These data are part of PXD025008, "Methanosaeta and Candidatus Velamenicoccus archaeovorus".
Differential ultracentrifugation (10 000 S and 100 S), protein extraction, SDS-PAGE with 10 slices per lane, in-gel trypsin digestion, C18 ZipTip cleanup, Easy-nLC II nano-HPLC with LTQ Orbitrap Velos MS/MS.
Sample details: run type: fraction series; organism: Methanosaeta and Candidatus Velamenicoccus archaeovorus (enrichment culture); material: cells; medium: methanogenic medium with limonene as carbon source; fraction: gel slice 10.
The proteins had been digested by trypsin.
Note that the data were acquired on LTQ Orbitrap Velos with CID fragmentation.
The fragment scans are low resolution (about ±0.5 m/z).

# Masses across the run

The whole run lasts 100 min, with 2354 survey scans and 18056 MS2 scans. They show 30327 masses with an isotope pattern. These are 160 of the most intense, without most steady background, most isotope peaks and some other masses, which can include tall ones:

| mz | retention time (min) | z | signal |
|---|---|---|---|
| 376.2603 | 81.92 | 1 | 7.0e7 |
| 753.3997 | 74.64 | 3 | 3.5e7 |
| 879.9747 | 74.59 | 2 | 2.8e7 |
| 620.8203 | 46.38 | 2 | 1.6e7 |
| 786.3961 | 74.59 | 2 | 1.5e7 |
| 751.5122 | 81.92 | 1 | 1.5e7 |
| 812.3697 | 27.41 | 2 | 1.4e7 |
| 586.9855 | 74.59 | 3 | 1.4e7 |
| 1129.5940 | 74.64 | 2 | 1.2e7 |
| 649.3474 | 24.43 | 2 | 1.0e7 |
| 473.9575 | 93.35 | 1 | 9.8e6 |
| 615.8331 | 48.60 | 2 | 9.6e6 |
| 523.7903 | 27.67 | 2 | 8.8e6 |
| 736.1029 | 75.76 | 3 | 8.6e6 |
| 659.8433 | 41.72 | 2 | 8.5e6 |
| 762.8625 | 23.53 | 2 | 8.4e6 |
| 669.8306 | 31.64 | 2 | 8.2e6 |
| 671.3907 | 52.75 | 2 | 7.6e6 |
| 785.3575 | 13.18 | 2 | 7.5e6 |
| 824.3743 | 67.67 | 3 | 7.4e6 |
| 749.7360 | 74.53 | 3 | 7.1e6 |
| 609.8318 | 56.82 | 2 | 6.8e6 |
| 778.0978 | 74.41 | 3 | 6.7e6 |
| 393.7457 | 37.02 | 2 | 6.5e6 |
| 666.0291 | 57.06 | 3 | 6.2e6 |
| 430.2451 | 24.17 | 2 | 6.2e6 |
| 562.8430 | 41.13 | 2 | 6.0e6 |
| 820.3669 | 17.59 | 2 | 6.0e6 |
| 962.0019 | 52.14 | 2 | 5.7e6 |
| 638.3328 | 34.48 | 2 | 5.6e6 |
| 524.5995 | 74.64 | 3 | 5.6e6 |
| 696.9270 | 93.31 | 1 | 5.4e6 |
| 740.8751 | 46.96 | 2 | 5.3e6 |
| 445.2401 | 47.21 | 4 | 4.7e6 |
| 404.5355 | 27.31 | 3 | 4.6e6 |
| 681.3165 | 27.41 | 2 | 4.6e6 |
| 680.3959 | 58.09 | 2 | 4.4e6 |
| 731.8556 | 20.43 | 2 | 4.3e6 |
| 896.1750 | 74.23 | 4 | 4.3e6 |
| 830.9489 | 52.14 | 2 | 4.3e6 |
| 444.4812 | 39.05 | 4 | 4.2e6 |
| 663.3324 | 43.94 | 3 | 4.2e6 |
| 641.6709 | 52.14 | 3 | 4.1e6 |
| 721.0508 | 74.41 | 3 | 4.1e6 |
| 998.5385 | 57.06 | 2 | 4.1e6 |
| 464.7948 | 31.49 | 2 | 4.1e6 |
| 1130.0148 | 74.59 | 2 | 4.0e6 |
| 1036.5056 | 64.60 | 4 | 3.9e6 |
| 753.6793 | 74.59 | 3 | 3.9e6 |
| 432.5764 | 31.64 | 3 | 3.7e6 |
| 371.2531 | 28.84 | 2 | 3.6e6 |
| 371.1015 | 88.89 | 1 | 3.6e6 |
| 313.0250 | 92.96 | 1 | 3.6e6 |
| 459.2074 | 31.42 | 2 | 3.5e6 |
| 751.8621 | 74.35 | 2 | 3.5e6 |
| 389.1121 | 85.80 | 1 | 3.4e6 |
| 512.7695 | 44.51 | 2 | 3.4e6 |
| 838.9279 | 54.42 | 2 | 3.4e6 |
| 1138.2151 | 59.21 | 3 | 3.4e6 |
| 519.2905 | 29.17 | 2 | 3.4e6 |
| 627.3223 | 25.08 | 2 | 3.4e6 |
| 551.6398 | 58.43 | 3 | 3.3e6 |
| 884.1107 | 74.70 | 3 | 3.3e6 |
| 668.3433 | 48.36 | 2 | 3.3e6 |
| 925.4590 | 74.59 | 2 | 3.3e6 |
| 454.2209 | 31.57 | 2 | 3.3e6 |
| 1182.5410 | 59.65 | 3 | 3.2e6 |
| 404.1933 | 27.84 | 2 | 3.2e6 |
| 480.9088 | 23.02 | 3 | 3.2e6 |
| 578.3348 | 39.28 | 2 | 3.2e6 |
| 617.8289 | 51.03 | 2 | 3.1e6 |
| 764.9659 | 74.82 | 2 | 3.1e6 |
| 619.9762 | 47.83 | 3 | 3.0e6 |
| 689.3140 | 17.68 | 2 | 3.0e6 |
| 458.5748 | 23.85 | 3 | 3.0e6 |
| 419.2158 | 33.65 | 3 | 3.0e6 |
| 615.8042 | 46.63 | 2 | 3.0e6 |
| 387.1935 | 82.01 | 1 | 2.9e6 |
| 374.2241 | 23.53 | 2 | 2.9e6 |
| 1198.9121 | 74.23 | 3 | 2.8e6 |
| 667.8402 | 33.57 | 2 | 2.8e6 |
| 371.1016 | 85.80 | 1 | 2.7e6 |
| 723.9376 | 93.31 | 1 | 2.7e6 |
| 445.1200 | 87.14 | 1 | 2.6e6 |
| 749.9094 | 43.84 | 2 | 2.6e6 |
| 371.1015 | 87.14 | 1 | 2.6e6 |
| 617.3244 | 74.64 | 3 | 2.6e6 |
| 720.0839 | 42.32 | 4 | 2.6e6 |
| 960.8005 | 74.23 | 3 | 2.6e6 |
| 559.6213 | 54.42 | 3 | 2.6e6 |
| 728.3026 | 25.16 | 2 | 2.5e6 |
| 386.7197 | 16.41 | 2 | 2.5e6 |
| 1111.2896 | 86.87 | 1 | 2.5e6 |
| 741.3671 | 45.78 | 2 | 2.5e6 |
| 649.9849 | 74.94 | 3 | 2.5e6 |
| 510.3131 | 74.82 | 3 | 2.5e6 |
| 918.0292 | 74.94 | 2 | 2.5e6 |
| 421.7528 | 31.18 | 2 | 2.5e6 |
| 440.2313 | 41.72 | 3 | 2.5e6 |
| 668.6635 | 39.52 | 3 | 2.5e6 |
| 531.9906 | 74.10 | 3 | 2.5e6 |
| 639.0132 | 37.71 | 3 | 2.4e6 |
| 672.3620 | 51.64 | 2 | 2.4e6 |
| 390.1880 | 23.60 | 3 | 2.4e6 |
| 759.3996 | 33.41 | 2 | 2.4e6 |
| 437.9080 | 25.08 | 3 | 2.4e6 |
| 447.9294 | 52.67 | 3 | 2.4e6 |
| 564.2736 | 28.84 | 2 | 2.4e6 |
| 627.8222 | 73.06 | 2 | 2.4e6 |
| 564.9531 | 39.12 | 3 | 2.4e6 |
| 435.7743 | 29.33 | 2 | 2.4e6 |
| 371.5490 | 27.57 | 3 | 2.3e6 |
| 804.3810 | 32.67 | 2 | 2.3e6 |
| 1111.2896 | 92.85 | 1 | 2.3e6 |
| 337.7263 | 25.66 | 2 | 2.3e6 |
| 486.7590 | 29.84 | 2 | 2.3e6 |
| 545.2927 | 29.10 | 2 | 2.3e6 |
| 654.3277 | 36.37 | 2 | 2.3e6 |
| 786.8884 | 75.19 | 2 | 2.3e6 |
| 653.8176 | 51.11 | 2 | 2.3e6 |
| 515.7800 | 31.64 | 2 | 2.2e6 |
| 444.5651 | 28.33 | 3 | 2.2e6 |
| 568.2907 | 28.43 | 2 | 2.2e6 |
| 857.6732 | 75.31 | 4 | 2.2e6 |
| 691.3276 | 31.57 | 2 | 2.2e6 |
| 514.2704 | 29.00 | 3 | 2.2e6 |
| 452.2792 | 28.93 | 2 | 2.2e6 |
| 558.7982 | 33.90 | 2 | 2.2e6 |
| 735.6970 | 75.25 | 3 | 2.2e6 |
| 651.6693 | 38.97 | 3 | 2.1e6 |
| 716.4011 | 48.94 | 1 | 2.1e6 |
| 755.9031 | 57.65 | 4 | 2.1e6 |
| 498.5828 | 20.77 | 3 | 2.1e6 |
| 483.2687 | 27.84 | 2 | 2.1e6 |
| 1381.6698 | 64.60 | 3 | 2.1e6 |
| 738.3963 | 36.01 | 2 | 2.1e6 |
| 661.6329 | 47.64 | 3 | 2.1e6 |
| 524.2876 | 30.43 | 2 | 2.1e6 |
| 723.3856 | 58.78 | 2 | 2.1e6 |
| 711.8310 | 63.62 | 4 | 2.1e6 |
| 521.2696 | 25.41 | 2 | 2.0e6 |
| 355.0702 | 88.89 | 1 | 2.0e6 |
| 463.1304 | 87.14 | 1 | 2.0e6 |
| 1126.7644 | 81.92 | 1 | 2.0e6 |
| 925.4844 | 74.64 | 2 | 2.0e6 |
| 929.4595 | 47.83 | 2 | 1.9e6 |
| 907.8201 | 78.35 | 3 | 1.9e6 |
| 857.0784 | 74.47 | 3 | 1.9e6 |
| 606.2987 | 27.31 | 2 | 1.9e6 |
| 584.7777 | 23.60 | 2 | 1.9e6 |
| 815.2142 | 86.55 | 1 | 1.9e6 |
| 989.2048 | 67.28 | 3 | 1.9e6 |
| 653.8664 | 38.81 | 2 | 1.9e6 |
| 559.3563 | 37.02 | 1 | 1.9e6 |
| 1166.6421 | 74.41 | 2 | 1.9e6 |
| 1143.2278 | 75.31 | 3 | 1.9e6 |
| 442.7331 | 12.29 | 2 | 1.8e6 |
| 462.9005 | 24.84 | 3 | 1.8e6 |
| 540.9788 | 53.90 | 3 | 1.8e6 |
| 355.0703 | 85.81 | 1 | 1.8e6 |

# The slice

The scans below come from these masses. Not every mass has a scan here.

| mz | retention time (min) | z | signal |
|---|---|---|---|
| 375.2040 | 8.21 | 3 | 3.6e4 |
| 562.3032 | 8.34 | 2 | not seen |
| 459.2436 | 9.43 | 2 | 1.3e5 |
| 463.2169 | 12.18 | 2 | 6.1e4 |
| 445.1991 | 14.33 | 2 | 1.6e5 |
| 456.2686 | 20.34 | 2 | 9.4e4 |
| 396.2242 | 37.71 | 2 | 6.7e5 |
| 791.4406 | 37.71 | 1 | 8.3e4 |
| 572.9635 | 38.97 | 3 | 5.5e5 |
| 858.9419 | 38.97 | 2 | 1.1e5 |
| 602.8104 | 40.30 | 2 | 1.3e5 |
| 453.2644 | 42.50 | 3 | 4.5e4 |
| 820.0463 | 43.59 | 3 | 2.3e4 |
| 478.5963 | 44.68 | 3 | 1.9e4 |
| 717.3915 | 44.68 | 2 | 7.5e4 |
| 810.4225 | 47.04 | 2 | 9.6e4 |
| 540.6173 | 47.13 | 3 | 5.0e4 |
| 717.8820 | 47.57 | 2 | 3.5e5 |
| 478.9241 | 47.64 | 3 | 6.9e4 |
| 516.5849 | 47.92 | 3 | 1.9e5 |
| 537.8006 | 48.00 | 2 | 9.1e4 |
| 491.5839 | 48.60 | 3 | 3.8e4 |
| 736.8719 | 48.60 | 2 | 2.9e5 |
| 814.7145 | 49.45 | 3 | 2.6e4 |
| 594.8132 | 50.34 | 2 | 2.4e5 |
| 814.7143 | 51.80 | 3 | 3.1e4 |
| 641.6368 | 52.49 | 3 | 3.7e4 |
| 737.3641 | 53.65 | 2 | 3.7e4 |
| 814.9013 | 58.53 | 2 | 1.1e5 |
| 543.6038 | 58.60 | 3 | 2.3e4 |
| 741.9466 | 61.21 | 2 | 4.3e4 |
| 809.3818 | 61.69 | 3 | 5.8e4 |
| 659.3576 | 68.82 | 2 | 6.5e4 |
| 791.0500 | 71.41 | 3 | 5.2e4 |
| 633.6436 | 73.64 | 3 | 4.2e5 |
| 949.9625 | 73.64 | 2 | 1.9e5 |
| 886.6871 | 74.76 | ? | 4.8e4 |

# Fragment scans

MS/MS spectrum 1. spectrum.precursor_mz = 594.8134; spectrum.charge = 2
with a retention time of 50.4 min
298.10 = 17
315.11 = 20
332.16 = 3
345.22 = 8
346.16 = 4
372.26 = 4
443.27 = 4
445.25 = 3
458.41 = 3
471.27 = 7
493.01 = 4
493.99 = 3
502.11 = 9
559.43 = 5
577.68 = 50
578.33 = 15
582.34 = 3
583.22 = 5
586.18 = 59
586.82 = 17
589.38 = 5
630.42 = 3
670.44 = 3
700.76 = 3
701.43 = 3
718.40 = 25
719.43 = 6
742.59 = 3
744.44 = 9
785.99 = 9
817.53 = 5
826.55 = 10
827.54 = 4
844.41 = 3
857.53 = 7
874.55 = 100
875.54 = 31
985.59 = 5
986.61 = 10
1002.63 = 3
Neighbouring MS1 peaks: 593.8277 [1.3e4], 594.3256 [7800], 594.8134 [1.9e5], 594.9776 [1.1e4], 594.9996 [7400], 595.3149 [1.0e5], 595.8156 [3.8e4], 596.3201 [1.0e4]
Assignment: WQGVEMIAVR, almost certain
Marked peaks:
298.10 b2-NH3
315.11 b2
345.22 y3
372.26 b3
443.27 a4
458.41 y4
471.27 b4
502.11 y9++
582.34 b5-H2O
583.22 b5-NH3
586.18 precursor-H2O++
589.38 y5
701.43 y6-NH3
718.40 y6
719.43 y6 iso1
817.53 y7
826.55 b7-H2O
844.41 b7
857.53 y8-NH3
874.55 y8
875.54 y8 iso1
985.59 y9-NH3
986.61 a9
1002.63 y9

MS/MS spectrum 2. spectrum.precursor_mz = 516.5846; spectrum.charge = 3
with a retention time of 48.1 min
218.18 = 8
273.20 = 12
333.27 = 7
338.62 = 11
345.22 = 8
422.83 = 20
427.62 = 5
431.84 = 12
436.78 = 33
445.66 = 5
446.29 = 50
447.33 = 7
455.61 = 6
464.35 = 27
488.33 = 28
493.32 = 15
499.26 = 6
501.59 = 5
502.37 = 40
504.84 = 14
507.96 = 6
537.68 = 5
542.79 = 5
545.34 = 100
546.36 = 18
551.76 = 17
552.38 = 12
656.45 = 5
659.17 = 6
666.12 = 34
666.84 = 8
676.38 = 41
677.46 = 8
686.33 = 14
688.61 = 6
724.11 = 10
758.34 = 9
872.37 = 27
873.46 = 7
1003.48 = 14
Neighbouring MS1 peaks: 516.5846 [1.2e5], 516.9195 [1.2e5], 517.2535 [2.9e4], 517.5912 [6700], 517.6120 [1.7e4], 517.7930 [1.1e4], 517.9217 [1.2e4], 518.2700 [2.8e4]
Assignment: TDKPEDWMVIDAK, almost certain
Marked peaks:
218.18 y2
273.20 y5++
333.27 y3
338.62 y6++
345.22 b3
422.83 y7-H2O++
427.62 b7-H2O++
431.84 y7++
436.78 b7++
446.29 y4
447.33 y4 iso1
493.32 b8-H2O++
502.37 b8++
542.79 b9-H2O++
545.34 y5
546.36 y5 iso1
551.76 b9++
666.84 y11++
676.38 y6
677.46 y6 iso1
686.33 b6
724.11 y12++
872.37 b7
873.46 b7 iso1
1003.48 b8

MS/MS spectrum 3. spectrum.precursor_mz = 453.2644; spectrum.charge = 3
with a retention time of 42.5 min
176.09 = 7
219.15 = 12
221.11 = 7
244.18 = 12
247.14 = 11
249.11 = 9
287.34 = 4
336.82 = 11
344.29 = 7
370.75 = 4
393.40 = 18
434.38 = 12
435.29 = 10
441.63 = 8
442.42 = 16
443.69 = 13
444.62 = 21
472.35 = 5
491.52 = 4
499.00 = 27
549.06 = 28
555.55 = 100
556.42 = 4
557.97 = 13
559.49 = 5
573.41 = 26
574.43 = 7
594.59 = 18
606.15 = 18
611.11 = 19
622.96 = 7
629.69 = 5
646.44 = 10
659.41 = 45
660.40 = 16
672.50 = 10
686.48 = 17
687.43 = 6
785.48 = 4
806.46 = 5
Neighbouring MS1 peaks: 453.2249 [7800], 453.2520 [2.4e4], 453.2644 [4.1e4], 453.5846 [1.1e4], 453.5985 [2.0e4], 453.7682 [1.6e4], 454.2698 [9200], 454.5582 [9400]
Assignment: none found

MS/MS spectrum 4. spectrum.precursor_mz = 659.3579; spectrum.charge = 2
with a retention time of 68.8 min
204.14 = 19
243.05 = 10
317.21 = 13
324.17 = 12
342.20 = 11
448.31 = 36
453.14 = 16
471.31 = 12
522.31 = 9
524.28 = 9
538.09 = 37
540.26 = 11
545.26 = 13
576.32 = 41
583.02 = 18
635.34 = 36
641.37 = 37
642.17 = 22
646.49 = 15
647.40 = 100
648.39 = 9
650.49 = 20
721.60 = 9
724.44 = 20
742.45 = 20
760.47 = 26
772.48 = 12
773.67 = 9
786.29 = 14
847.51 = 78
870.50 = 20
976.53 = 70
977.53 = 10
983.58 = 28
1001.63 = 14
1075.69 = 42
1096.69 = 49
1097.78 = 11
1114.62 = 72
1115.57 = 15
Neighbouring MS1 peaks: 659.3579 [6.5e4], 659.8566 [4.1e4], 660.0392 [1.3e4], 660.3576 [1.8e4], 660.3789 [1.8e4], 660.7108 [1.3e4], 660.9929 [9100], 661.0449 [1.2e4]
Assignment: ELVESLAQMIGK, almost certain
Marked peaks:
204.14 y2
243.05 b2
317.21 y3
324.17 b3-H2O or y6++
342.20 b3
448.31 y4
471.31 b4
540.26 b5-H2O
576.32 y5
647.40 y6
648.39 y6 iso1
650.49 precursor-H2O++
724.44 b7-H2O
742.45 b7
760.47 y7
847.51 y8
870.50 b8
976.53 y9
977.53 y9 iso1
983.58 b9-H2O
1001.63 b9
1075.69 y10
1096.69 b10-H2O
1097.78 b10-H2O iso1
1114.62 b10
1115.57 b10 iso1

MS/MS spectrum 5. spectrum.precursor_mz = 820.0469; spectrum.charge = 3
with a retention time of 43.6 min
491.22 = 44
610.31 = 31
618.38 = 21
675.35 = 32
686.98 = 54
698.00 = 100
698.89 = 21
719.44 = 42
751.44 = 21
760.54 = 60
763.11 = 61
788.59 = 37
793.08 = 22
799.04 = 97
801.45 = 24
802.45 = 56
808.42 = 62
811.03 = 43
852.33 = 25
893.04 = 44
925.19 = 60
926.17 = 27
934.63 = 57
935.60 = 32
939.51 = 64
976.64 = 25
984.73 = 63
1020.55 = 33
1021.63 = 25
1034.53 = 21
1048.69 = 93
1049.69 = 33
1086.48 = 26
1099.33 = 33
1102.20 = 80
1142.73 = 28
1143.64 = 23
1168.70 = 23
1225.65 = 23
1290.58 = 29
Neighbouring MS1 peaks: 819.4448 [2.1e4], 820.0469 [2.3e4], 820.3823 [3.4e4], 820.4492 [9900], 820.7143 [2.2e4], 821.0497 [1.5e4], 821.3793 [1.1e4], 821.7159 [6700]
Assignment: ARGPNNPGGISFGFM(ox)SDM(ox)VQTSR, almost certain
Marked peaks:
491.22 y4
610.31 b6
686.98 b14++
719.44 y12++
751.44 b15-H2O++
760.54 b15++
763.11 y13++
852.33 y7
925.19 y17++
934.63 b10
935.60 b10 iso1
939.51 y8
984.73 b19++
1048.69 b20++
1086.48 y9
1099.33 b21++
1142.73 b22++
1168.70 b12
1225.65 b13
1290.58 y11

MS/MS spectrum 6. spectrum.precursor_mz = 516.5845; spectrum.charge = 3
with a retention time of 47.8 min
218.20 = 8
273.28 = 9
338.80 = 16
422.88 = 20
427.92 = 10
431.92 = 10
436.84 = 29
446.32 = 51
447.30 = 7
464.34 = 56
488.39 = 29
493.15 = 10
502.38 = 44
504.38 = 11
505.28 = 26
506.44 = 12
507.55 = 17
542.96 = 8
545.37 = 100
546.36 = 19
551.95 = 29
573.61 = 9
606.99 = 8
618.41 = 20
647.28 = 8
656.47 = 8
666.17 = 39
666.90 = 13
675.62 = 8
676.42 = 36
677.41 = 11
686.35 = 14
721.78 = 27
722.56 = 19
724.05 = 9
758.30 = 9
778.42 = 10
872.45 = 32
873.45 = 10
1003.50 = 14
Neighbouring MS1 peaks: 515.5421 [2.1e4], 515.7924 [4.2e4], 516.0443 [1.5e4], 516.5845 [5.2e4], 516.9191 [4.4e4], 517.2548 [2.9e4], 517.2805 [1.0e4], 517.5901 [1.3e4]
The same precursor as scan 2 and at about the same time. Recurring here: that scan's y2, y4, y5, y5++, y6, y6++, y7++ and y12++.
Assignment: TDKPEDWMVIDAK, almost certain
Marked peaks:
218.20 y2
273.28 y5++
338.80 y6++
422.88 y7-H2O++
427.92 b7-H2O++
431.92 y7++
436.84 b7++
446.32 y4
447.30 y4 iso1
502.38 b8++
542.96 b9-H2O++
545.37 y5
546.36 y5 iso1
551.95 b9++
666.17 b11++ or y11++
676.42 y6
677.41 y6 iso1
686.35 b6
724.05 y12++
872.45 b7
873.45 b7 iso1
1003.50 b8

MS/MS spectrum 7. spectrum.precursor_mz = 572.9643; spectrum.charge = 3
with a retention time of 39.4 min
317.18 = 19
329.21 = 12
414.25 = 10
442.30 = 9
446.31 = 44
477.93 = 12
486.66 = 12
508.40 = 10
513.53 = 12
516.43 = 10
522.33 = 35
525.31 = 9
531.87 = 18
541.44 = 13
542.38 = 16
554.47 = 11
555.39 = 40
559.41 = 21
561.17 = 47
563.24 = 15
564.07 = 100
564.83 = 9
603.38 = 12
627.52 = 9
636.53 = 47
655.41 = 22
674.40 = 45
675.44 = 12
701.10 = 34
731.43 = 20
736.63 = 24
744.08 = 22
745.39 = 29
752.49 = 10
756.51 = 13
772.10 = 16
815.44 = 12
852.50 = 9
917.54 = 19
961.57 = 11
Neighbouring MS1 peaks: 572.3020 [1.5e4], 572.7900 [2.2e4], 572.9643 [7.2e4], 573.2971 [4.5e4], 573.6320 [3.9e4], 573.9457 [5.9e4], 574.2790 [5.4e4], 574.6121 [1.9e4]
Assignment: DKVAQITSEADLEAAR, almost certain
Marked peaks:
317.18 y3
414.25 b4
446.31 y4
477.93 b9-H2O++
513.53 b10-H2O++
522.33 b10++
525.31 b5-NH3
531.87 y10++
542.38 b5
559.41 y5
627.52 b12-H2O++ or a6
636.53 b12++
655.41 b6
674.40 y6
675.44 y6 iso1
701.10 b13++
736.63 b14++
745.39 y7
756.51 b7
772.10 b15++
961.57 y9

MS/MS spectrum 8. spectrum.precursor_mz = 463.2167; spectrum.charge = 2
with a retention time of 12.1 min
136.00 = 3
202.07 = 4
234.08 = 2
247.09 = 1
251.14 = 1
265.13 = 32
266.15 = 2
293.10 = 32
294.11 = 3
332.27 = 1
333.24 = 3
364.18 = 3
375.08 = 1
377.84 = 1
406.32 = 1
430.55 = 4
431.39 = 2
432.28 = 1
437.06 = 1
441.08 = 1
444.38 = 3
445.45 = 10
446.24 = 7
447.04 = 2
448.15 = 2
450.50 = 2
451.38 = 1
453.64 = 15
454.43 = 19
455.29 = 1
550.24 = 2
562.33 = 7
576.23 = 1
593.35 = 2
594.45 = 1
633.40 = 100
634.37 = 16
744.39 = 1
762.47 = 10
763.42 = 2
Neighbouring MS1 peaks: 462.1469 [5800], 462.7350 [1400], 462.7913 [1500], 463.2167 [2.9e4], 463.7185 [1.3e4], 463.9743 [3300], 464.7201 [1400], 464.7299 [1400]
Assignment: YEANDVSK, almost certain
Marked peaks:
234.08 y2
265.13 a2
293.10 b2
333.24 y3
364.18 b3
454.43 precursor-H2O++
562.33 y5
593.35 b5
594.45 b5 iso1
633.40 y6
634.37 y6 iso1
762.47 y7
763.42 y7 iso1

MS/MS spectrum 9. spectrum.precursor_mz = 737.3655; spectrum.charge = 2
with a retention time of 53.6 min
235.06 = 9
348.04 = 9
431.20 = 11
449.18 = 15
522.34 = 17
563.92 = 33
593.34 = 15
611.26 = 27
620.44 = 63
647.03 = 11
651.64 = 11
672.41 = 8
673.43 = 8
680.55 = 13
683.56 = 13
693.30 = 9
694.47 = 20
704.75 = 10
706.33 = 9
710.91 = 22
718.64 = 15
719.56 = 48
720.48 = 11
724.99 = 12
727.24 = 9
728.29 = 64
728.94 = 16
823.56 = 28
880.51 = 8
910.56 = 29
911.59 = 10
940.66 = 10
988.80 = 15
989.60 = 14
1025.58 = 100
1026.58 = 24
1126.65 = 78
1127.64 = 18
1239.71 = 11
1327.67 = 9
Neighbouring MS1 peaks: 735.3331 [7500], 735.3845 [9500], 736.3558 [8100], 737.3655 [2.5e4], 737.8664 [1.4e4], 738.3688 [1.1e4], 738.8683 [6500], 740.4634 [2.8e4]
Assignment: YALTN(deam)SETASFLR, almost certain
Marked peaks:
235.06 b2
348.04 y6++
449.18 b4
522.34 y4
563.92 y10++
593.34 y5
620.44 y11++
647.03 y12-H2O++
694.47 y6
728.29 precursor-H2O++
823.56 y7
910.56 y8
911.59 y8 iso1
1025.58 y9
1026.58 y9 iso1
1126.65 y10
1127.64 y10 iso1
1239.71 y11

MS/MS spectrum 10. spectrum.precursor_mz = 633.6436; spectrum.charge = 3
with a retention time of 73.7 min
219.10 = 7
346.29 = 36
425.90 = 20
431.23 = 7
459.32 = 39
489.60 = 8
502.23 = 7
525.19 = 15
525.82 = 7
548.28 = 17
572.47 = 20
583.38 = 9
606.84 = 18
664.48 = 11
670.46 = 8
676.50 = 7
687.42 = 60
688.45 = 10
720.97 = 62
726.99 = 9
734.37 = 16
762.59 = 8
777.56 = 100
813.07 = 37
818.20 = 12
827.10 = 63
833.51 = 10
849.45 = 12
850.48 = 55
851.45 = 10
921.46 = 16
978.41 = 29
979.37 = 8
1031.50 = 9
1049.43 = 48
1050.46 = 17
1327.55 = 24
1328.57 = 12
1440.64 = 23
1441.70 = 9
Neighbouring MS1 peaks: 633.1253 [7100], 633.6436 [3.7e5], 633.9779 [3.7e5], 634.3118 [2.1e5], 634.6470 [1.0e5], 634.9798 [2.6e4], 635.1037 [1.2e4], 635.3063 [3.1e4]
Assignment: FVEATWDEAYDLIAQK, almost certain
Marked peaks:
219.10 a2
346.29 y3
425.90 y7++
459.32 y4
489.60 b8++
525.19 b9++
525.82 y9++
548.28 b5
572.47 y5
583.38 y10++
606.84 b10++
664.48 b11++
670.46 y6-NH3
676.50 y11++
687.42 y6
688.45 y6 iso1
720.97 b12++
726.99 y12++
734.37 b6
762.59 y13++
777.56 b13++
813.07 b14++
827.10 y14++
833.51 y7-NH3
849.45 b7
850.48 y7
851.45 y7 iso1
921.46 y8
978.41 b8
979.37 b8 iso1
1031.50 b9-H2O
1049.43 b9
1327.55 b11
1328.57 b11 iso1
1440.64 b12
1441.70 b12 iso1

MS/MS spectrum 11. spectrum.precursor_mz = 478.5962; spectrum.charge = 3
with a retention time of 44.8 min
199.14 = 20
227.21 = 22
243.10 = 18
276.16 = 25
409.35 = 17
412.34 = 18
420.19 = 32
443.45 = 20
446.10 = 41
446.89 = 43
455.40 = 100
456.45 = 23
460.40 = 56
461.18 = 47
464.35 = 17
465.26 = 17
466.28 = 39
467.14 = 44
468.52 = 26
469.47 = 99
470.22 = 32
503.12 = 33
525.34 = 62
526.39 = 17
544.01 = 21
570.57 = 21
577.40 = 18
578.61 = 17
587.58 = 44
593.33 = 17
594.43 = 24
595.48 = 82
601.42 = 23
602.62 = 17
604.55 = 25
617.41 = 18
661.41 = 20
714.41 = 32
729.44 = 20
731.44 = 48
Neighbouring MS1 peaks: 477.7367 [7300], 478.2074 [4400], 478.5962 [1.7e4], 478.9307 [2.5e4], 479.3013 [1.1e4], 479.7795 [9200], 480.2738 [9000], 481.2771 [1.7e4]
Assignment: LLNAIYENGGITR, almost certain
Marked peaks:
199.14 a2
227.21 b2
276.16 y2
409.35 b7++
412.34 b4
455.40 y8++
466.28 b8++
525.34 b5
526.39 b5 iso1
604.55 y11++
617.41 y6

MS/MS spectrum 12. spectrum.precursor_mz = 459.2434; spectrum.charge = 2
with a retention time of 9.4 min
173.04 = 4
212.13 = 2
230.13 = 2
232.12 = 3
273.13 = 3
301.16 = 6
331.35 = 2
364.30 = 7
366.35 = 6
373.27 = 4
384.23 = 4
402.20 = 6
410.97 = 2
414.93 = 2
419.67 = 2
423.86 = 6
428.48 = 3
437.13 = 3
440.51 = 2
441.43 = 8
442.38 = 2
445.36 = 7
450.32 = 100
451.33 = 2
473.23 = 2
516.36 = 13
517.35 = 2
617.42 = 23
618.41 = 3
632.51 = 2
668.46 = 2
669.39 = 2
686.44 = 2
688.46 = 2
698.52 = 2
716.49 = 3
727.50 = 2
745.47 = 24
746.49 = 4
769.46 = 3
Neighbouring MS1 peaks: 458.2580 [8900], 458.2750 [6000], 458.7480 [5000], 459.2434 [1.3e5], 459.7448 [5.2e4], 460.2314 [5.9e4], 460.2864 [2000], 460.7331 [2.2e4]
Assignment: ATGATANVGR, almost certain
Marked peaks:
173.04 b2
212.13 b3-H2O
230.13 b3
232.12 y2
273.13 a4
301.16 b4
373.27 y8++
384.23 b5-H2O
402.20 b5
423.86 y9++
445.36 y4
450.32 precursor-H2O++
516.36 y5
517.35 y5 iso1
617.42 y6
618.41 y6 iso1
668.46 b8-H2O
686.44 b8
688.46 y7
745.47 y8
746.49 y8 iso1

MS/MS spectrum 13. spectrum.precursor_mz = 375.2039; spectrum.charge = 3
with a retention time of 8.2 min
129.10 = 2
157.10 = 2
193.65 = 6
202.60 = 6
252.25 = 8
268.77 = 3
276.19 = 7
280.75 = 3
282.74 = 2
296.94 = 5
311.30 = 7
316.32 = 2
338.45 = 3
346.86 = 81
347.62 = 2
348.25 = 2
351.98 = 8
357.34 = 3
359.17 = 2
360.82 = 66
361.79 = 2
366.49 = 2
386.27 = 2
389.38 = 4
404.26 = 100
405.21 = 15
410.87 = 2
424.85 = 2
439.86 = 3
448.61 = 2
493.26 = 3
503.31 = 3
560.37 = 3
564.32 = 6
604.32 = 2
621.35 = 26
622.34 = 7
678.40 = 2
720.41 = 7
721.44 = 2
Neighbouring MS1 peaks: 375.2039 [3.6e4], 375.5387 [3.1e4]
Assignment: VQHGAAGVGATR, almost certain
Marked peaks:
252.25 y5++
276.19 y2
280.75 y6++
311.30 b7++
316.32 y7++
360.82 b8++
386.27 y4-H2O
389.38 b9++
404.26 y4
424.85 b10++
493.26 b5
503.31 y5
560.37 y6
564.32 b6
621.35 b7
622.34 b7 iso1
720.41 b8
721.44 b8 iso1

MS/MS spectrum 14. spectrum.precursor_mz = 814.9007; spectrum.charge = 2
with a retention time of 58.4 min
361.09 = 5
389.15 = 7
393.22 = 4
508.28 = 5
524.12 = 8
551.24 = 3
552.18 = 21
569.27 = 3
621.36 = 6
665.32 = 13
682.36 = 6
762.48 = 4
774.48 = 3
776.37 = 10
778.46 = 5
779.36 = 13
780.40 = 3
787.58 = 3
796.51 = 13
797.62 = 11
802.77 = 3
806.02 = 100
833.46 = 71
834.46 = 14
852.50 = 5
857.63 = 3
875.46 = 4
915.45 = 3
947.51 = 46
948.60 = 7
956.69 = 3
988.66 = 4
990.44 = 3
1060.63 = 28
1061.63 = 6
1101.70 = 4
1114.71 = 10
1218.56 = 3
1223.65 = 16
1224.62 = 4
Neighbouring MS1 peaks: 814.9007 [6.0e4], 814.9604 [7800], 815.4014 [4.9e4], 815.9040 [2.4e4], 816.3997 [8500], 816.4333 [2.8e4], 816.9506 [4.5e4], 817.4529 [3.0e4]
Assignment: QGGYYLNPDIDFVK, almost certain
Marked peaks:
389.15 b4-NH3
393.22 y3
508.28 y4
551.24 b5-H2O
552.18 b5-NH3
569.27 b5
621.36 y5
665.32 b6-NH3
682.36 b6
778.46 b7-H2O
779.36 b7-NH3
780.40 b7-NH3 iso1
796.51 b7
806.02 precursor-H2O++
833.46 y7
834.46 y7 iso1
875.46 b8-H2O
947.51 y8
948.60 y8 iso1
990.44 b9-H2O
1060.63 y9
1061.63 y9 iso1
1218.56 b11-H2O
1223.65 y10
1224.62 y10 iso1

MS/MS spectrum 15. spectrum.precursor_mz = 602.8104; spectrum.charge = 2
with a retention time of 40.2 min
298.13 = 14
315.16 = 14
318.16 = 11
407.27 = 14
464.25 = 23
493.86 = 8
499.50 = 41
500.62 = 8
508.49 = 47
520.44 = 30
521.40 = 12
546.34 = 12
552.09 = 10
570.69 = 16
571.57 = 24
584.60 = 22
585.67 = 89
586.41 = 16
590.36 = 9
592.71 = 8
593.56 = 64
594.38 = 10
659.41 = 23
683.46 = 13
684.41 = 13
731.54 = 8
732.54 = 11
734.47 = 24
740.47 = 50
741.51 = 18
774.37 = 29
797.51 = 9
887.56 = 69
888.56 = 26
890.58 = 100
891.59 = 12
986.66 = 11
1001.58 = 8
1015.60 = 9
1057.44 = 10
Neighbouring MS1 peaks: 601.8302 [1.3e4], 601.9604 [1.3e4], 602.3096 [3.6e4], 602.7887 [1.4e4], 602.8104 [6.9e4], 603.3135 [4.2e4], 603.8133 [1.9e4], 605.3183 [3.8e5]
Compared with scan 1, this peptide measures about 15.99 Da heavier. Shared peaks include scan 1's b2. Shifted by that mass: scan 1's y6 to 734.47, y8 to 890.58.
Assignment: WQGVEM(ox)IAVR, about even
Marked peaks:
298.13 b2-NH3
315.16 b2
593.56 precursor-H2O++
734.47 y6
890.58 y8
891.59 y8 iso1
1001.58 y9-NH3

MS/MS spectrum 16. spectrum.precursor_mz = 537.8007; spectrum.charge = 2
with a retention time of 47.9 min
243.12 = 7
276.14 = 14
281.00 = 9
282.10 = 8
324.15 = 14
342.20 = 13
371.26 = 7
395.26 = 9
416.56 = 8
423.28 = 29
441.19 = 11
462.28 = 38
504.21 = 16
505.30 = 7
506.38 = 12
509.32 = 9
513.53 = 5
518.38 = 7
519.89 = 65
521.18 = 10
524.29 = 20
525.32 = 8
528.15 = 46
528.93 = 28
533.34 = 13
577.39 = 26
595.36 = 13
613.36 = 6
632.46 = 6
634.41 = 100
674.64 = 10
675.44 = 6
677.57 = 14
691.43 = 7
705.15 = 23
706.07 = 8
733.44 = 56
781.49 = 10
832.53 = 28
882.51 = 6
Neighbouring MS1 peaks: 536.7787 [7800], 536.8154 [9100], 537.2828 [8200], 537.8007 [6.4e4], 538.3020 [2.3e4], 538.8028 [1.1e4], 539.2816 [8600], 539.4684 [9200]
Assignment: ELVVTAWTR, almost certain
Marked peaks:
243.12 b2
276.14 y2
324.15 b3-H2O
342.20 b3
423.28 b4-H2O
441.19 b4
462.28 y3
524.29 b5-H2O
533.34 y4
595.36 b6-H2O
613.36 b6
634.41 y5
733.44 y6
781.49 b7-H2O
832.53 y7
882.51 b8-H2O

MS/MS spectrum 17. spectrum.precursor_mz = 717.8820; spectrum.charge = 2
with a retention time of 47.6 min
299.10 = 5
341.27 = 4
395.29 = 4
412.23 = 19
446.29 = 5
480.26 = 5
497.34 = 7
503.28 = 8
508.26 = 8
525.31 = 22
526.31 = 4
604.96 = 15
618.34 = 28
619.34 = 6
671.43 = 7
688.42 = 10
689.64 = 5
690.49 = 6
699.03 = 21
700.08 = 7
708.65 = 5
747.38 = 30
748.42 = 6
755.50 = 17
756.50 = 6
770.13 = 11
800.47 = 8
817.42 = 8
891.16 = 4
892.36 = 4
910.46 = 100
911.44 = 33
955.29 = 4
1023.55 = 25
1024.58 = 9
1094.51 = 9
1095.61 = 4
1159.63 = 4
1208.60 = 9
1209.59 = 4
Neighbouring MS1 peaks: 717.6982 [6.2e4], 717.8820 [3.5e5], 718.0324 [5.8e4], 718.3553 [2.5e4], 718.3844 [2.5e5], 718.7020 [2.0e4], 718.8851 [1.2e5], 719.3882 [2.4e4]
Relative to scan 11, this peptide measures about 0.98 Da heavier. Recurring here: scan 11's b4, b5 and y11++.
Assignment: LLNAIYEN(deam)GGITR, almost certain
Marked peaks:
341.27 b3
395.29 b4-NH3
412.23 b4
446.29 y4
497.34 a5
503.28 y5
508.26 b5-NH3
525.31 b5
526.31 b5 iso1
604.96 y11++
618.34 y6
619.34 y6 iso1
671.43 b6-NH3
688.42 b6
747.38 y7
748.42 y7 iso1
800.47 b7-NH3
817.42 b7
892.36 y8-H2O
910.46 y8
911.44 y8 iso1
1023.55 y9
1024.58 y9 iso1
1094.51 y10
1095.61 y10 iso1
1159.63 b11
1208.60 y11
1209.59 y11 iso1

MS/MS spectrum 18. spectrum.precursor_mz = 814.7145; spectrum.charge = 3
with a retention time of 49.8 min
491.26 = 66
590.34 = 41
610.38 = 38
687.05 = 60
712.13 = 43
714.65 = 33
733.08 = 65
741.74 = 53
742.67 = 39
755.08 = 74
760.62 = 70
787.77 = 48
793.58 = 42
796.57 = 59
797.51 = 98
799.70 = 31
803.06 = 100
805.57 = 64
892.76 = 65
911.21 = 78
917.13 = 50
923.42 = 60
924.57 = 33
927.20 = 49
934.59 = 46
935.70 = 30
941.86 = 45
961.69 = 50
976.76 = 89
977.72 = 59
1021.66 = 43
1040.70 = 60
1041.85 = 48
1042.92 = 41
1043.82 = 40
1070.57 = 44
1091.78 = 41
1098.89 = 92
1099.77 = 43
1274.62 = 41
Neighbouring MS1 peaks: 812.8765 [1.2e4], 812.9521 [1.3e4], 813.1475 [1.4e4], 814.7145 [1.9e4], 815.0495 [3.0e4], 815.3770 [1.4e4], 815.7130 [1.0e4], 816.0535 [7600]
Relative to scan 5, the neutral mass is about 16.00 Da lighter. Shared peaks include scan 5's b6, b10, b14++, b15++ and y4. Moved by the same mass, divided by the ion's charge: scan 5's b19++ to 976.76, b20++ to 1040.70, y8 to 923.42, y9 to 1070.57, y11 to 1274.62.
Assignment: ARGPNNPGGISFGFM(ox)SDMVQTSR, highly likely
Marked peaks:
491.26 y4
590.34 y5
610.38 b6
687.05 b14++
755.08 y13++
760.62 b15++
917.13 y17++
923.42 y8
924.57 y8 iso1
927.20 b18++
934.59 b10
935.70 b10 iso1
976.76 b19++
1021.66 b11
1040.70 b20++
1070.57 y9
1274.62 y11

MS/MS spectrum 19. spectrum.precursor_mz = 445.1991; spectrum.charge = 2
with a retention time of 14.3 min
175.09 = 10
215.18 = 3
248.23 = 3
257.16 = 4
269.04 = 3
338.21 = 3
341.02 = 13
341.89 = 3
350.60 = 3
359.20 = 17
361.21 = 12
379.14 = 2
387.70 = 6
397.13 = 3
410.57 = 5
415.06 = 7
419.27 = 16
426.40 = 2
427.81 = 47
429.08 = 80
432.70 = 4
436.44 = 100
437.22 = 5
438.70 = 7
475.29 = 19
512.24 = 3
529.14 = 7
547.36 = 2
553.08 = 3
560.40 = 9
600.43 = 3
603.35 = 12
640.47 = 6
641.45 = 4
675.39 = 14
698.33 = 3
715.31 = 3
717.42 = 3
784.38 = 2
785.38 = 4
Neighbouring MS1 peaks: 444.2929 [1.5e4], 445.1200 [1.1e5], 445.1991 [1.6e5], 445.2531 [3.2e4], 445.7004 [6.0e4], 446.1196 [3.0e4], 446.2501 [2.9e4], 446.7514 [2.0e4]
Assignment: DGNQNWR, almost certain
Marked peaks:
175.09 y1
269.04 b3-H2O
359.20 y5++
361.21 y2
387.70 y6++
397.13 b4-H2O
415.06 b4
436.44 precursor-H2O++
475.29 y3
512.24 b5-NH3
529.14 b5
603.35 y4
698.33 b6-NH3
715.31 b6
717.42 y5

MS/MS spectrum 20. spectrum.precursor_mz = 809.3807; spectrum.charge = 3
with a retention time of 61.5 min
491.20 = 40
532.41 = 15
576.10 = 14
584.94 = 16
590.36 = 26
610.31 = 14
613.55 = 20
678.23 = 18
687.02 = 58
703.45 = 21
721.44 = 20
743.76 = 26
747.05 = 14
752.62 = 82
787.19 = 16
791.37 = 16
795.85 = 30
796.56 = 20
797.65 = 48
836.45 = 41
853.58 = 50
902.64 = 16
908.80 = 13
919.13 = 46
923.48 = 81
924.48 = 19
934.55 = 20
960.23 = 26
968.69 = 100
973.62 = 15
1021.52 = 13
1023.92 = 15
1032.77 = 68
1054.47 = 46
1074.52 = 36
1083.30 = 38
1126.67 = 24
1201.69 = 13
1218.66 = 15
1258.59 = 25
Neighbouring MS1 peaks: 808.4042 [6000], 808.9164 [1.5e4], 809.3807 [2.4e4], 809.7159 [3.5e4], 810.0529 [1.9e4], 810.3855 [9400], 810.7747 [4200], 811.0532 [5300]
Compared with scan 18, this peptide measures about 16.00 Da lighter. Shared peaks include scan 18's b6, b10, b11, b14++, y4, y5 and y8. Shifted by that mass, divided by the ion's charge: scan 18's b15++ to 752.62, b18++ to 919.13, b19++ to 968.69, b20++ to 1032.77, y9 to 1054.47.
Assignment: ARGPNNPGGISFGFMSDMVQTSR, almost certain
Marked peaks:
491.20 y4
584.94 b12++
590.36 y5
610.31 b6
613.55 b13++
687.02 b14++
703.45 y12++ or y6-H2O
721.44 y6
747.05 y13++
752.62 b15++
795.85 b16++
836.45 y7
853.58 b17++
908.80 y17++
919.13 b18++
923.48 y8
924.48 y8 iso1
934.55 b10
968.69 b19++
1021.52 b11
1032.77 b20++
1054.47 y9
1083.30 b21++
1126.67 b22++
1201.69 y10
1258.59 y11

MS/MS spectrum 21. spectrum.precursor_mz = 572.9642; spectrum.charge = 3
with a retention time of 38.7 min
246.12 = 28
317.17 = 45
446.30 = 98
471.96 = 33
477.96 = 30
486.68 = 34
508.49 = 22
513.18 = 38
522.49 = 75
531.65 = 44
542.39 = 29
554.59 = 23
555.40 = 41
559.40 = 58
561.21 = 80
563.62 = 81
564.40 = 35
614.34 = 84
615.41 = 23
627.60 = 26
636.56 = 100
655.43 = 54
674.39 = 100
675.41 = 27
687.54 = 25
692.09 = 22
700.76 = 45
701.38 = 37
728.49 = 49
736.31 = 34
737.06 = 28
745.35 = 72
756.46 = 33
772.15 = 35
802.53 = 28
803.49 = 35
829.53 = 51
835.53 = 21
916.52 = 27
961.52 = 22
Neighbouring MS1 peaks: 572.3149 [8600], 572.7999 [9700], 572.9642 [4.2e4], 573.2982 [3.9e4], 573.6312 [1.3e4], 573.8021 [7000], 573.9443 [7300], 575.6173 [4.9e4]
The same precursor as scan 7. Recurring here: scan 7's b15++, y3, y4, y5, y6, y7, y9 and y10++.
Assignment: DKVAQITSEADLEAAR, almost certain
Marked peaks:
246.12 y2
317.17 y3
446.30 y4
477.96 b9-H2O++
486.68 b9++
522.49 b10++
531.65 y10++
542.39 b5
559.40 y5
627.60 b12-H2O++
636.56 b12++
655.43 b6
674.39 y6
675.41 y6 iso1
692.09 b13-H2O++
700.76 b13++
736.31 b14++
745.35 y7
756.46 b7
772.15 b15++
961.52 y9

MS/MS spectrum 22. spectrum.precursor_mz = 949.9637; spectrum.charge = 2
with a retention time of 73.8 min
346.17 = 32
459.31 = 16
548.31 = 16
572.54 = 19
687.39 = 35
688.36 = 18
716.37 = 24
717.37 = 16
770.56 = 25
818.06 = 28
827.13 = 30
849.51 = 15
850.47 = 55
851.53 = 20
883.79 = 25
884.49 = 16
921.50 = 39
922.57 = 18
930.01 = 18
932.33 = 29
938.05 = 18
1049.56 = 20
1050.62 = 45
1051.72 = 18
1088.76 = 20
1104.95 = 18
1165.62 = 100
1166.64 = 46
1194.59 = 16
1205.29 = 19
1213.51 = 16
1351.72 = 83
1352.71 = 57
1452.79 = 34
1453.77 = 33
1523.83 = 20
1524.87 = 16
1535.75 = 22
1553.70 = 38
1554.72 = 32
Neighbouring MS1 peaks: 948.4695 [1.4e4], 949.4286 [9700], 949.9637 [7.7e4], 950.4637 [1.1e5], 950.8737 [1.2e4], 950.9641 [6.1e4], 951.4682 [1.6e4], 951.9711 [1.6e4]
Same neutral mass as scan 10, at another charge and at about the same time. The peaks in common include that scan's b9, y3, y4, y5, y6, y7, y8 and y14++.
Assignment: FVEATWDEAYDLIAQK, almost certain
Marked peaks:
346.17 y3
459.31 y4
548.31 b5
572.54 y5
687.39 y6
688.36 y6 iso1
716.37 b6-H2O
818.06 y14-H2O++
827.13 y14++
849.51 b7
850.47 y7
851.53 y7 iso1
921.50 y8
922.57 y8 iso1
1049.56 b9
1050.62 y9
1051.72 y9 iso1
1165.62 y10
1166.64 y10 iso1
1194.59 b10-H2O
1351.72 y11
1352.71 y11 iso1
1452.79 y12
1453.77 y12 iso1
1523.83 y13
1524.87 y13 iso1
1535.75 b13-H2O
1553.70 b13
1554.72 b13 iso1

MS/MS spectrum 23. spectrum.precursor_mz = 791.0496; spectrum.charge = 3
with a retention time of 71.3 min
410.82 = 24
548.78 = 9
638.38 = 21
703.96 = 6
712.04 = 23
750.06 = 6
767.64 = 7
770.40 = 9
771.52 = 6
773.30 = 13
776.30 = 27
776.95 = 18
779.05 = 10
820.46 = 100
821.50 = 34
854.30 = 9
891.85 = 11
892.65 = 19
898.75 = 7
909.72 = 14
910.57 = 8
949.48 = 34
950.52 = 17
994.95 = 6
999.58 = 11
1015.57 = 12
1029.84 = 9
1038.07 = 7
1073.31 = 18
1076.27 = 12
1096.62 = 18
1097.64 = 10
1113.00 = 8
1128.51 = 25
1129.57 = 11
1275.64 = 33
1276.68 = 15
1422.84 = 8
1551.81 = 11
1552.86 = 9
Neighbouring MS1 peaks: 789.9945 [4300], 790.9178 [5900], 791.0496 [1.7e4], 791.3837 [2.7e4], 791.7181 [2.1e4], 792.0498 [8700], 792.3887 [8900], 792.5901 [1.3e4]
Assignment: LISPDGSESELFFEPYQDGLK, highly likely
Marked peaks:
410.82 y7++
548.78 y9++
638.38 b12++
712.04 b13++
767.64 b14-H2O++
776.30 b14++
820.46 y7
821.50 y7 iso1
949.48 y8
950.52 y8 iso1
1015.57 b10
1029.84 y18++
1073.31 y19++
1096.62 y9
1097.64 y9 iso1
1113.00 b20++
1128.51 b11
1275.64 b12
1276.68 b12 iso1
1422.84 b13
1551.81 b14
1552.86 b14 iso1

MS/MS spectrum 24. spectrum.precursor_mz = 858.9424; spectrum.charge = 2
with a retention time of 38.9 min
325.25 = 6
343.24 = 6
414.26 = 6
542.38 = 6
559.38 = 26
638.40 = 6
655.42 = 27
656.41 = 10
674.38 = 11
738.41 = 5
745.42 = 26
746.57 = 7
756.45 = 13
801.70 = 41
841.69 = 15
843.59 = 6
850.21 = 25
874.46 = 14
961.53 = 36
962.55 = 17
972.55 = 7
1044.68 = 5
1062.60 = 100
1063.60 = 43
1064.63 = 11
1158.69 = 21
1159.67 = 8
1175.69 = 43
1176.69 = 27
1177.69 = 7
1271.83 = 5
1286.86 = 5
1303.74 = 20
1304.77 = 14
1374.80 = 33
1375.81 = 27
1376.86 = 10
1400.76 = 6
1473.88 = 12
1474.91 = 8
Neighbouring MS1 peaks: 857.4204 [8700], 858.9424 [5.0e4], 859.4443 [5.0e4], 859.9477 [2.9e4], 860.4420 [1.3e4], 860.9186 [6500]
The same neutral mass as scan 21, in a different charge state and at about the same time. Shared peaks include scan 21's b6, b7, y5, y6, y7 and y9.
Assignment: DKVAQITSEADLEAAR, almost certain
Marked peaks:
325.25 b3-H2O
343.24 b3
414.26 b4
559.38 y5
638.40 b6-NH3
655.42 b6
674.38 y6
738.41 b7-H2O
745.42 y7
746.57 y7 iso1
756.45 b7
801.70 y15++
843.59 b8
850.21 precursor-H2O++
874.46 y8
961.53 y9
962.55 y9 iso1
972.55 b9
1044.68 y10-H2O
1062.60 y10
1063.60 y10 iso1
1158.69 b11
1159.67 b11 iso1
1175.69 y11
1176.69 y11 iso1
1271.83 b12
1303.74 y12
1304.77 y12 iso1
1374.80 y13
1375.81 y13 iso1
1400.76 b13
1473.88 y14
1474.91 y14 iso1

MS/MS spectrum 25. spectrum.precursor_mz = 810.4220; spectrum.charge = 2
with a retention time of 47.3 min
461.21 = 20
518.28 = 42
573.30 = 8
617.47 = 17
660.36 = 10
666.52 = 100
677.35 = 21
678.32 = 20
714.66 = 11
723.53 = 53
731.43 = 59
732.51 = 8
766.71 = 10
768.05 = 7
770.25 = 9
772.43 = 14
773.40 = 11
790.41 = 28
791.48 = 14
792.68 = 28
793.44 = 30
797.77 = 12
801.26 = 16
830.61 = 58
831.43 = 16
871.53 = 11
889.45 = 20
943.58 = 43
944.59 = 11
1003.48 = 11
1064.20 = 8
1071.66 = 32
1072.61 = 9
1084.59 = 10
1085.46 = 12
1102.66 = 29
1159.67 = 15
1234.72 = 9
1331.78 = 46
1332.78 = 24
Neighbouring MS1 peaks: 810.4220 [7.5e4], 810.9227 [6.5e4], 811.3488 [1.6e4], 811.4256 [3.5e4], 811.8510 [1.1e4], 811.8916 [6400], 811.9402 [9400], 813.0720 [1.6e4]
Assignment: SSNPYQIVNVGSLNK, almost certain
Marked peaks:
461.21 y4
518.28 y5
617.47 y6
660.36 b6-NH3
666.52 y12++
677.35 b6
723.53 y13++
731.43 y7
732.51 y7 iso1
772.43 b7-H2O
790.41 b7
791.48 b7 iso1
830.61 y8
831.43 y8 iso1
871.53 b8-H2O
889.45 b8
943.58 y9
944.59 y9 iso1
1003.48 b9
1071.66 y10
1072.61 y10 iso1
1084.59 b10-H2O
1102.66 b10
1159.67 b11
1234.72 y11
1331.78 y12
1332.78 y12 iso1

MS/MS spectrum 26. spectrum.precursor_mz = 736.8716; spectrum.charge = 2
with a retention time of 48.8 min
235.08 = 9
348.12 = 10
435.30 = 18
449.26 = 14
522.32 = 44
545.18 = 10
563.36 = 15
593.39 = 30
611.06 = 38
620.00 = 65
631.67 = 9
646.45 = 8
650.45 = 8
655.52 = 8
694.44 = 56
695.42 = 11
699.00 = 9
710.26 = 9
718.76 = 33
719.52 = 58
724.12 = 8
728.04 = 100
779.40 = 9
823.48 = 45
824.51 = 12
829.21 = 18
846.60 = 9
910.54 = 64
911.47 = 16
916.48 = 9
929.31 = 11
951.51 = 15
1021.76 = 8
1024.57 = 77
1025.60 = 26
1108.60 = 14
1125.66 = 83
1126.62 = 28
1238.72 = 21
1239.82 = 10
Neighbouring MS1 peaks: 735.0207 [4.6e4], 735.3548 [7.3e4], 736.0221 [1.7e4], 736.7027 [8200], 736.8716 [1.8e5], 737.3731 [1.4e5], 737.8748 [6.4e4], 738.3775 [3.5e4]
Relative to scan 9, the neutral mass is about 0.99 Da lighter. Recurring here: that scan's b2, b4, y4, y5, y6, y7, y8 and y11++.
Assignment: YALTNSETASFLR, almost certain
Marked peaks:
235.08 b2
348.12 b3 or y6++
435.30 y3
449.26 b4
522.32 y4
545.18 b5-H2O
563.36 b5
593.39 y5
611.06 y11-H2O++
620.00 y11++
646.45 y12-H2O++
650.45 b6
655.52 y12++
694.44 y6
695.42 y6 iso1
728.04 precursor-H2O++
779.40 b7
823.48 y7
824.51 y7 iso1
910.54 y8
911.47 y8 iso1
951.51 b9
1024.57 y9
1025.60 y9 iso1
1108.60 y10-NH3
1125.66 y10
1126.62 y10 iso1
1238.72 y11
1239.82 y11 iso1

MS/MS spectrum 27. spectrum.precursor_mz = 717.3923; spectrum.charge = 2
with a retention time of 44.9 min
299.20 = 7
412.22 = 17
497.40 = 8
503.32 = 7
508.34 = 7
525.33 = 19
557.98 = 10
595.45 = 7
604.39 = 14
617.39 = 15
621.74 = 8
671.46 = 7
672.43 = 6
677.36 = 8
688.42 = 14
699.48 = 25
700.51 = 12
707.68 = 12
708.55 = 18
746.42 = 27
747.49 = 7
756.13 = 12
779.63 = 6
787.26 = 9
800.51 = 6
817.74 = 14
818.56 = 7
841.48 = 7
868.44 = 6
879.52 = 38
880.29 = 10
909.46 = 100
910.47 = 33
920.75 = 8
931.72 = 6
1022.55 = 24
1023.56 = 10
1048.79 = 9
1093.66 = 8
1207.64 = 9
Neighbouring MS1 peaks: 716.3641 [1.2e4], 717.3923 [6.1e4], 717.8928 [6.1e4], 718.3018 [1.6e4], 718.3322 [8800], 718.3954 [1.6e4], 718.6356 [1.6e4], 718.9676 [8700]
The same neutral mass as scan 11, at another charge and at about the same time. Shared peaks include scan 11's b4, b5, y6 and y11++.
Assignment: LLNAIYENGGITR, almost certain
Marked peaks:
412.22 b4
497.40 a5
503.32 y5
508.34 b5-NH3
525.33 b5
595.45 y11-H2O++
604.39 y11++
617.39 y6
671.46 b6-NH3
688.42 b6
708.55 precursor-H2O++
746.42 y7
747.49 y7 iso1
800.51 b7-NH3
909.46 y8
910.47 y8 iso1
1022.55 y9
1023.56 y9 iso1
1093.66 y10
1207.64 y11

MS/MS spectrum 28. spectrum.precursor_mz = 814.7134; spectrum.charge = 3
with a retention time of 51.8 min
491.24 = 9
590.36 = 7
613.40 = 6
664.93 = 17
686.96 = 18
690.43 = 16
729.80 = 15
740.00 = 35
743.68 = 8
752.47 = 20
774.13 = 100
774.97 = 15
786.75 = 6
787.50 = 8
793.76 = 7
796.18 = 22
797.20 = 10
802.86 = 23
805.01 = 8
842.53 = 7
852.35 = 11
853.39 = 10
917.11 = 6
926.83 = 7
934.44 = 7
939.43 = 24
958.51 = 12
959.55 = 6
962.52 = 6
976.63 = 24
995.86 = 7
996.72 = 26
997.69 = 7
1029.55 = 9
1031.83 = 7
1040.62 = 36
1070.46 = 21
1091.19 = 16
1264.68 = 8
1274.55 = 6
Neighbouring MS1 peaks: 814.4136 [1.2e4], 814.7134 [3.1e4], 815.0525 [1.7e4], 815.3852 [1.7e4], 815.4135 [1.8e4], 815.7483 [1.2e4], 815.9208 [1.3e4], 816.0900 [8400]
The same precursor as scan 18, but 2 min later. A modification may sit on another residue here, which would move the fragments between the two sites. Recurring here: that scan's b18++, b19++, b20++, y4, y5, y9, y11 and y17++.
Assignment: ARGPNNPGGISFGFMSDM(ox)VQTSR, almost certain
Marked peaks:
491.24 y4
590.36 y5
613.40 b13++
686.96 b14++
690.43 b7-NH3
752.47 b15++
796.18 b16++
852.35 y7
917.11 y17++
926.83 b18++
934.44 b10
939.43 y8
976.63 b19++
1040.62 b20++
1070.46 y9
1091.19 b21++
1274.55 y11

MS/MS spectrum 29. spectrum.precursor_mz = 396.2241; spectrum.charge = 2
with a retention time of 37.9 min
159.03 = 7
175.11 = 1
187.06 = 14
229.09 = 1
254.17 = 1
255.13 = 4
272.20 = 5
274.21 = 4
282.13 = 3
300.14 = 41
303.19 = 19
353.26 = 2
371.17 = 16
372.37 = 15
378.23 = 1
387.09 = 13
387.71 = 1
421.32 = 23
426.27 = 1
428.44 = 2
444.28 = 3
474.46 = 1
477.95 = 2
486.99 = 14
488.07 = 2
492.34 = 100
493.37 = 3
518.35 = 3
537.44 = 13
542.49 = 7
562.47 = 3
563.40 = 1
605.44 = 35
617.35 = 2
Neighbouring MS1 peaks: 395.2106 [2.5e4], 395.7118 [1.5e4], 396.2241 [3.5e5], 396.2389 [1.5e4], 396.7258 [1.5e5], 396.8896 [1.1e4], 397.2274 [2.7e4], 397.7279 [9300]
Assignment: DAIAFVR, almost certain
Marked peaks:
159.03 a2
175.11 y1
187.06 b2
272.20 a3
274.21 y2
282.13 b3-H2O
300.14 b3
303.19 y5++
353.26 b4-H2O
371.17 b4
387.09 precursor-H2O++
421.32 y3
492.34 y4
493.37 y4 iso1
518.35 b5
605.44 y5
617.35 b6

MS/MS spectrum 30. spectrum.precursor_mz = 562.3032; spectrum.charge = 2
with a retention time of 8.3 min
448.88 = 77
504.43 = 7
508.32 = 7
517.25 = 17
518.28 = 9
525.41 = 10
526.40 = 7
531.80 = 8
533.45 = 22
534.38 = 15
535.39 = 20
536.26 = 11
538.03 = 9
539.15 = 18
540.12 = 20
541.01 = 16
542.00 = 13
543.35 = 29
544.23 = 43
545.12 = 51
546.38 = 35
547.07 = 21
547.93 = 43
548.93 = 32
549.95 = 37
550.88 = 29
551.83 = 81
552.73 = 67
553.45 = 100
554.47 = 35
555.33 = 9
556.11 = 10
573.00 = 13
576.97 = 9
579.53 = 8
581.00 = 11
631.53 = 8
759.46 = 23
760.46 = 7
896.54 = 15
Assignment: VQHGAAGVGATR, highly likely
Marked peaks:
448.88 y10++
553.45 precursor-H2O++
631.53 y7
759.46 y9
896.54 y10

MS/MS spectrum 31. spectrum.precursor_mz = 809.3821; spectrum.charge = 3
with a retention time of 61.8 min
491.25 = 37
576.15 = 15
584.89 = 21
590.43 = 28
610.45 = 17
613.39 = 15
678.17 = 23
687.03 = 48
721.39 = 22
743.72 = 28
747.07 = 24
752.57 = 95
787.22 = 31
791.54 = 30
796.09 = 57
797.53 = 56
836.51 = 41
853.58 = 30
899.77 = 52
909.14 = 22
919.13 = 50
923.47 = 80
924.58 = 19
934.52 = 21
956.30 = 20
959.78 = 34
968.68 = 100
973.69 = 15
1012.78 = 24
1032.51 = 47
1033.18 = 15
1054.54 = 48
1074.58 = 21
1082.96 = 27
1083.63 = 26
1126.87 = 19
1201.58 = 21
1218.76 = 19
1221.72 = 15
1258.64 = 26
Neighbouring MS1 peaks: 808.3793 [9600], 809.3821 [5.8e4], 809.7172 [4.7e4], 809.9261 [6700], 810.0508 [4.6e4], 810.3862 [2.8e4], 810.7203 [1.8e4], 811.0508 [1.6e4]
The same precursor as scan 20 and at about the same time. Recurring here: that scan's y6, y7, y8, y9, y10, y11, y13++ and y17++.
Assignment: ARGPNNPGGISFGFMSDMVQTSR, almost certain
Marked peaks:
491.25 y4
584.89 b12++
590.43 y5
610.45 b6
613.39 b13++
687.03 b14++
721.39 y6
747.07 y13++
752.57 b15++
796.09 b16++
836.51 y7
853.58 b17++
909.14 y17++
919.13 b18++
923.47 y8
924.58 y8 iso1
934.52 b10
968.68 b19++
1032.51 b20++
1054.54 y9
1082.96 b21++
1126.87 b22++
1201.58 y10
1258.64 y11

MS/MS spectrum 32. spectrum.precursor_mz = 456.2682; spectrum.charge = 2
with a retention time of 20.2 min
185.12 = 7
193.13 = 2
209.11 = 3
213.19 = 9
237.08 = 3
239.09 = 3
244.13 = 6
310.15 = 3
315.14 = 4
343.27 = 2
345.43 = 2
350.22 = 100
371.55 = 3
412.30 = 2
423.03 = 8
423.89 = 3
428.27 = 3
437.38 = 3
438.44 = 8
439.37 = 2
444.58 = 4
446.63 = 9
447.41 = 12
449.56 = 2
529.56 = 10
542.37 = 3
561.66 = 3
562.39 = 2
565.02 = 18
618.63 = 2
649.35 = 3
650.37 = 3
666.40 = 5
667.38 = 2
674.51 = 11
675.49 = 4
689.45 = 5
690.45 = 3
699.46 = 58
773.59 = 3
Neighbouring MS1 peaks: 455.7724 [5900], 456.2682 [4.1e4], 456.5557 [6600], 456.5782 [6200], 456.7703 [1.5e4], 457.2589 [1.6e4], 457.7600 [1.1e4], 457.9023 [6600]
Assignment: VIPEQVAR, highly likely
Marked peaks:
185.12 a2
213.19 b2
310.15 b3
350.22 y6++
447.41 precursor-H2O++
649.35 b6-NH3
666.40 b6
667.38 b6 iso1
699.46 y6

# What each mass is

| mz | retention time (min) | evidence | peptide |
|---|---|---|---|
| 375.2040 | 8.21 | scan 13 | VQHGAAGVGATR |
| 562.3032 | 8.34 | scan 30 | VQHGAAGVGATR |
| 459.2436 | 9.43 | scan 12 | ATGATANVGR |
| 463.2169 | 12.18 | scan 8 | YEANDVSK |
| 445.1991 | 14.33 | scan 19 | DGNQNWR |
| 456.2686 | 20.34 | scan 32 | VIPEQVAR |
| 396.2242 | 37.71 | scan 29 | DAIAFVR |
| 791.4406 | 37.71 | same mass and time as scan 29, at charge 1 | DAIAFVR |
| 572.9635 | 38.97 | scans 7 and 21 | DKVAQITSEADLEAAR |
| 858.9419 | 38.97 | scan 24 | DKVAQITSEADLEAAR |
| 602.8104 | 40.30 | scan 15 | WQGVEM(ox)IAVR (uncertain) |
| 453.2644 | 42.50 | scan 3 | unlabelled |
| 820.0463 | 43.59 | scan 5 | ARGPNNPGGISFGFM(ox)SDM(ox)VQTSR |
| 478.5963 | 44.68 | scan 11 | LLNAIYENGGITR |
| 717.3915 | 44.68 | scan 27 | LLNAIYENGGITR |
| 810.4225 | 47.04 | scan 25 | SSNPYQIVNVGSLNK |
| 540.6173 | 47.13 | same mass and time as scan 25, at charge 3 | SSNPYQIVNVGSLNK |
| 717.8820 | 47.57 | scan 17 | LLNAIYEN(deam)GGITR |
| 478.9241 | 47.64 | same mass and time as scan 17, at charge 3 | LLNAIYEN(deam)GGITR |
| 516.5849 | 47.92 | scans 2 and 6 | TDKPEDWMVIDAK |
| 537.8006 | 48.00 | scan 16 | ELVVTAWTR |
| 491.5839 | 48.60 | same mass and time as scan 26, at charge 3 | YALTNSETASFLR |
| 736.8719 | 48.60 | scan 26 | YALTNSETASFLR |
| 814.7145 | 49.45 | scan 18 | ARGPNNPGGISFGFM(ox)SDMVQTSR |
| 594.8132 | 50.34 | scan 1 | WQGVEMIAVR |
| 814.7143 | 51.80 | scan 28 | ARGPNNPGGISFGFMSDM(ox)VQTSR |
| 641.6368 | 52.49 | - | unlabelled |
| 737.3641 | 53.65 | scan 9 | YALTN(deam)SETASFLR |
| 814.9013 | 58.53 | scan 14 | QGGYYLNPDIDFVK |
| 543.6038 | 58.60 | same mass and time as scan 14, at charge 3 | QGGYYLNPDIDFVK |
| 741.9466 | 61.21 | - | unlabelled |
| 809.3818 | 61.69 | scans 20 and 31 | ARGPNNPGGISFGFMSDMVQTSR |
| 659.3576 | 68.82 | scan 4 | ELVESLAQMIGK |
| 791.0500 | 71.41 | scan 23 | LISPDGSESELFFEPYQDGLK |
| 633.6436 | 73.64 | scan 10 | FVEATWDEAYDLIAQK |
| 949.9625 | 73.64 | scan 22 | FVEATWDEAYDLIAQK |
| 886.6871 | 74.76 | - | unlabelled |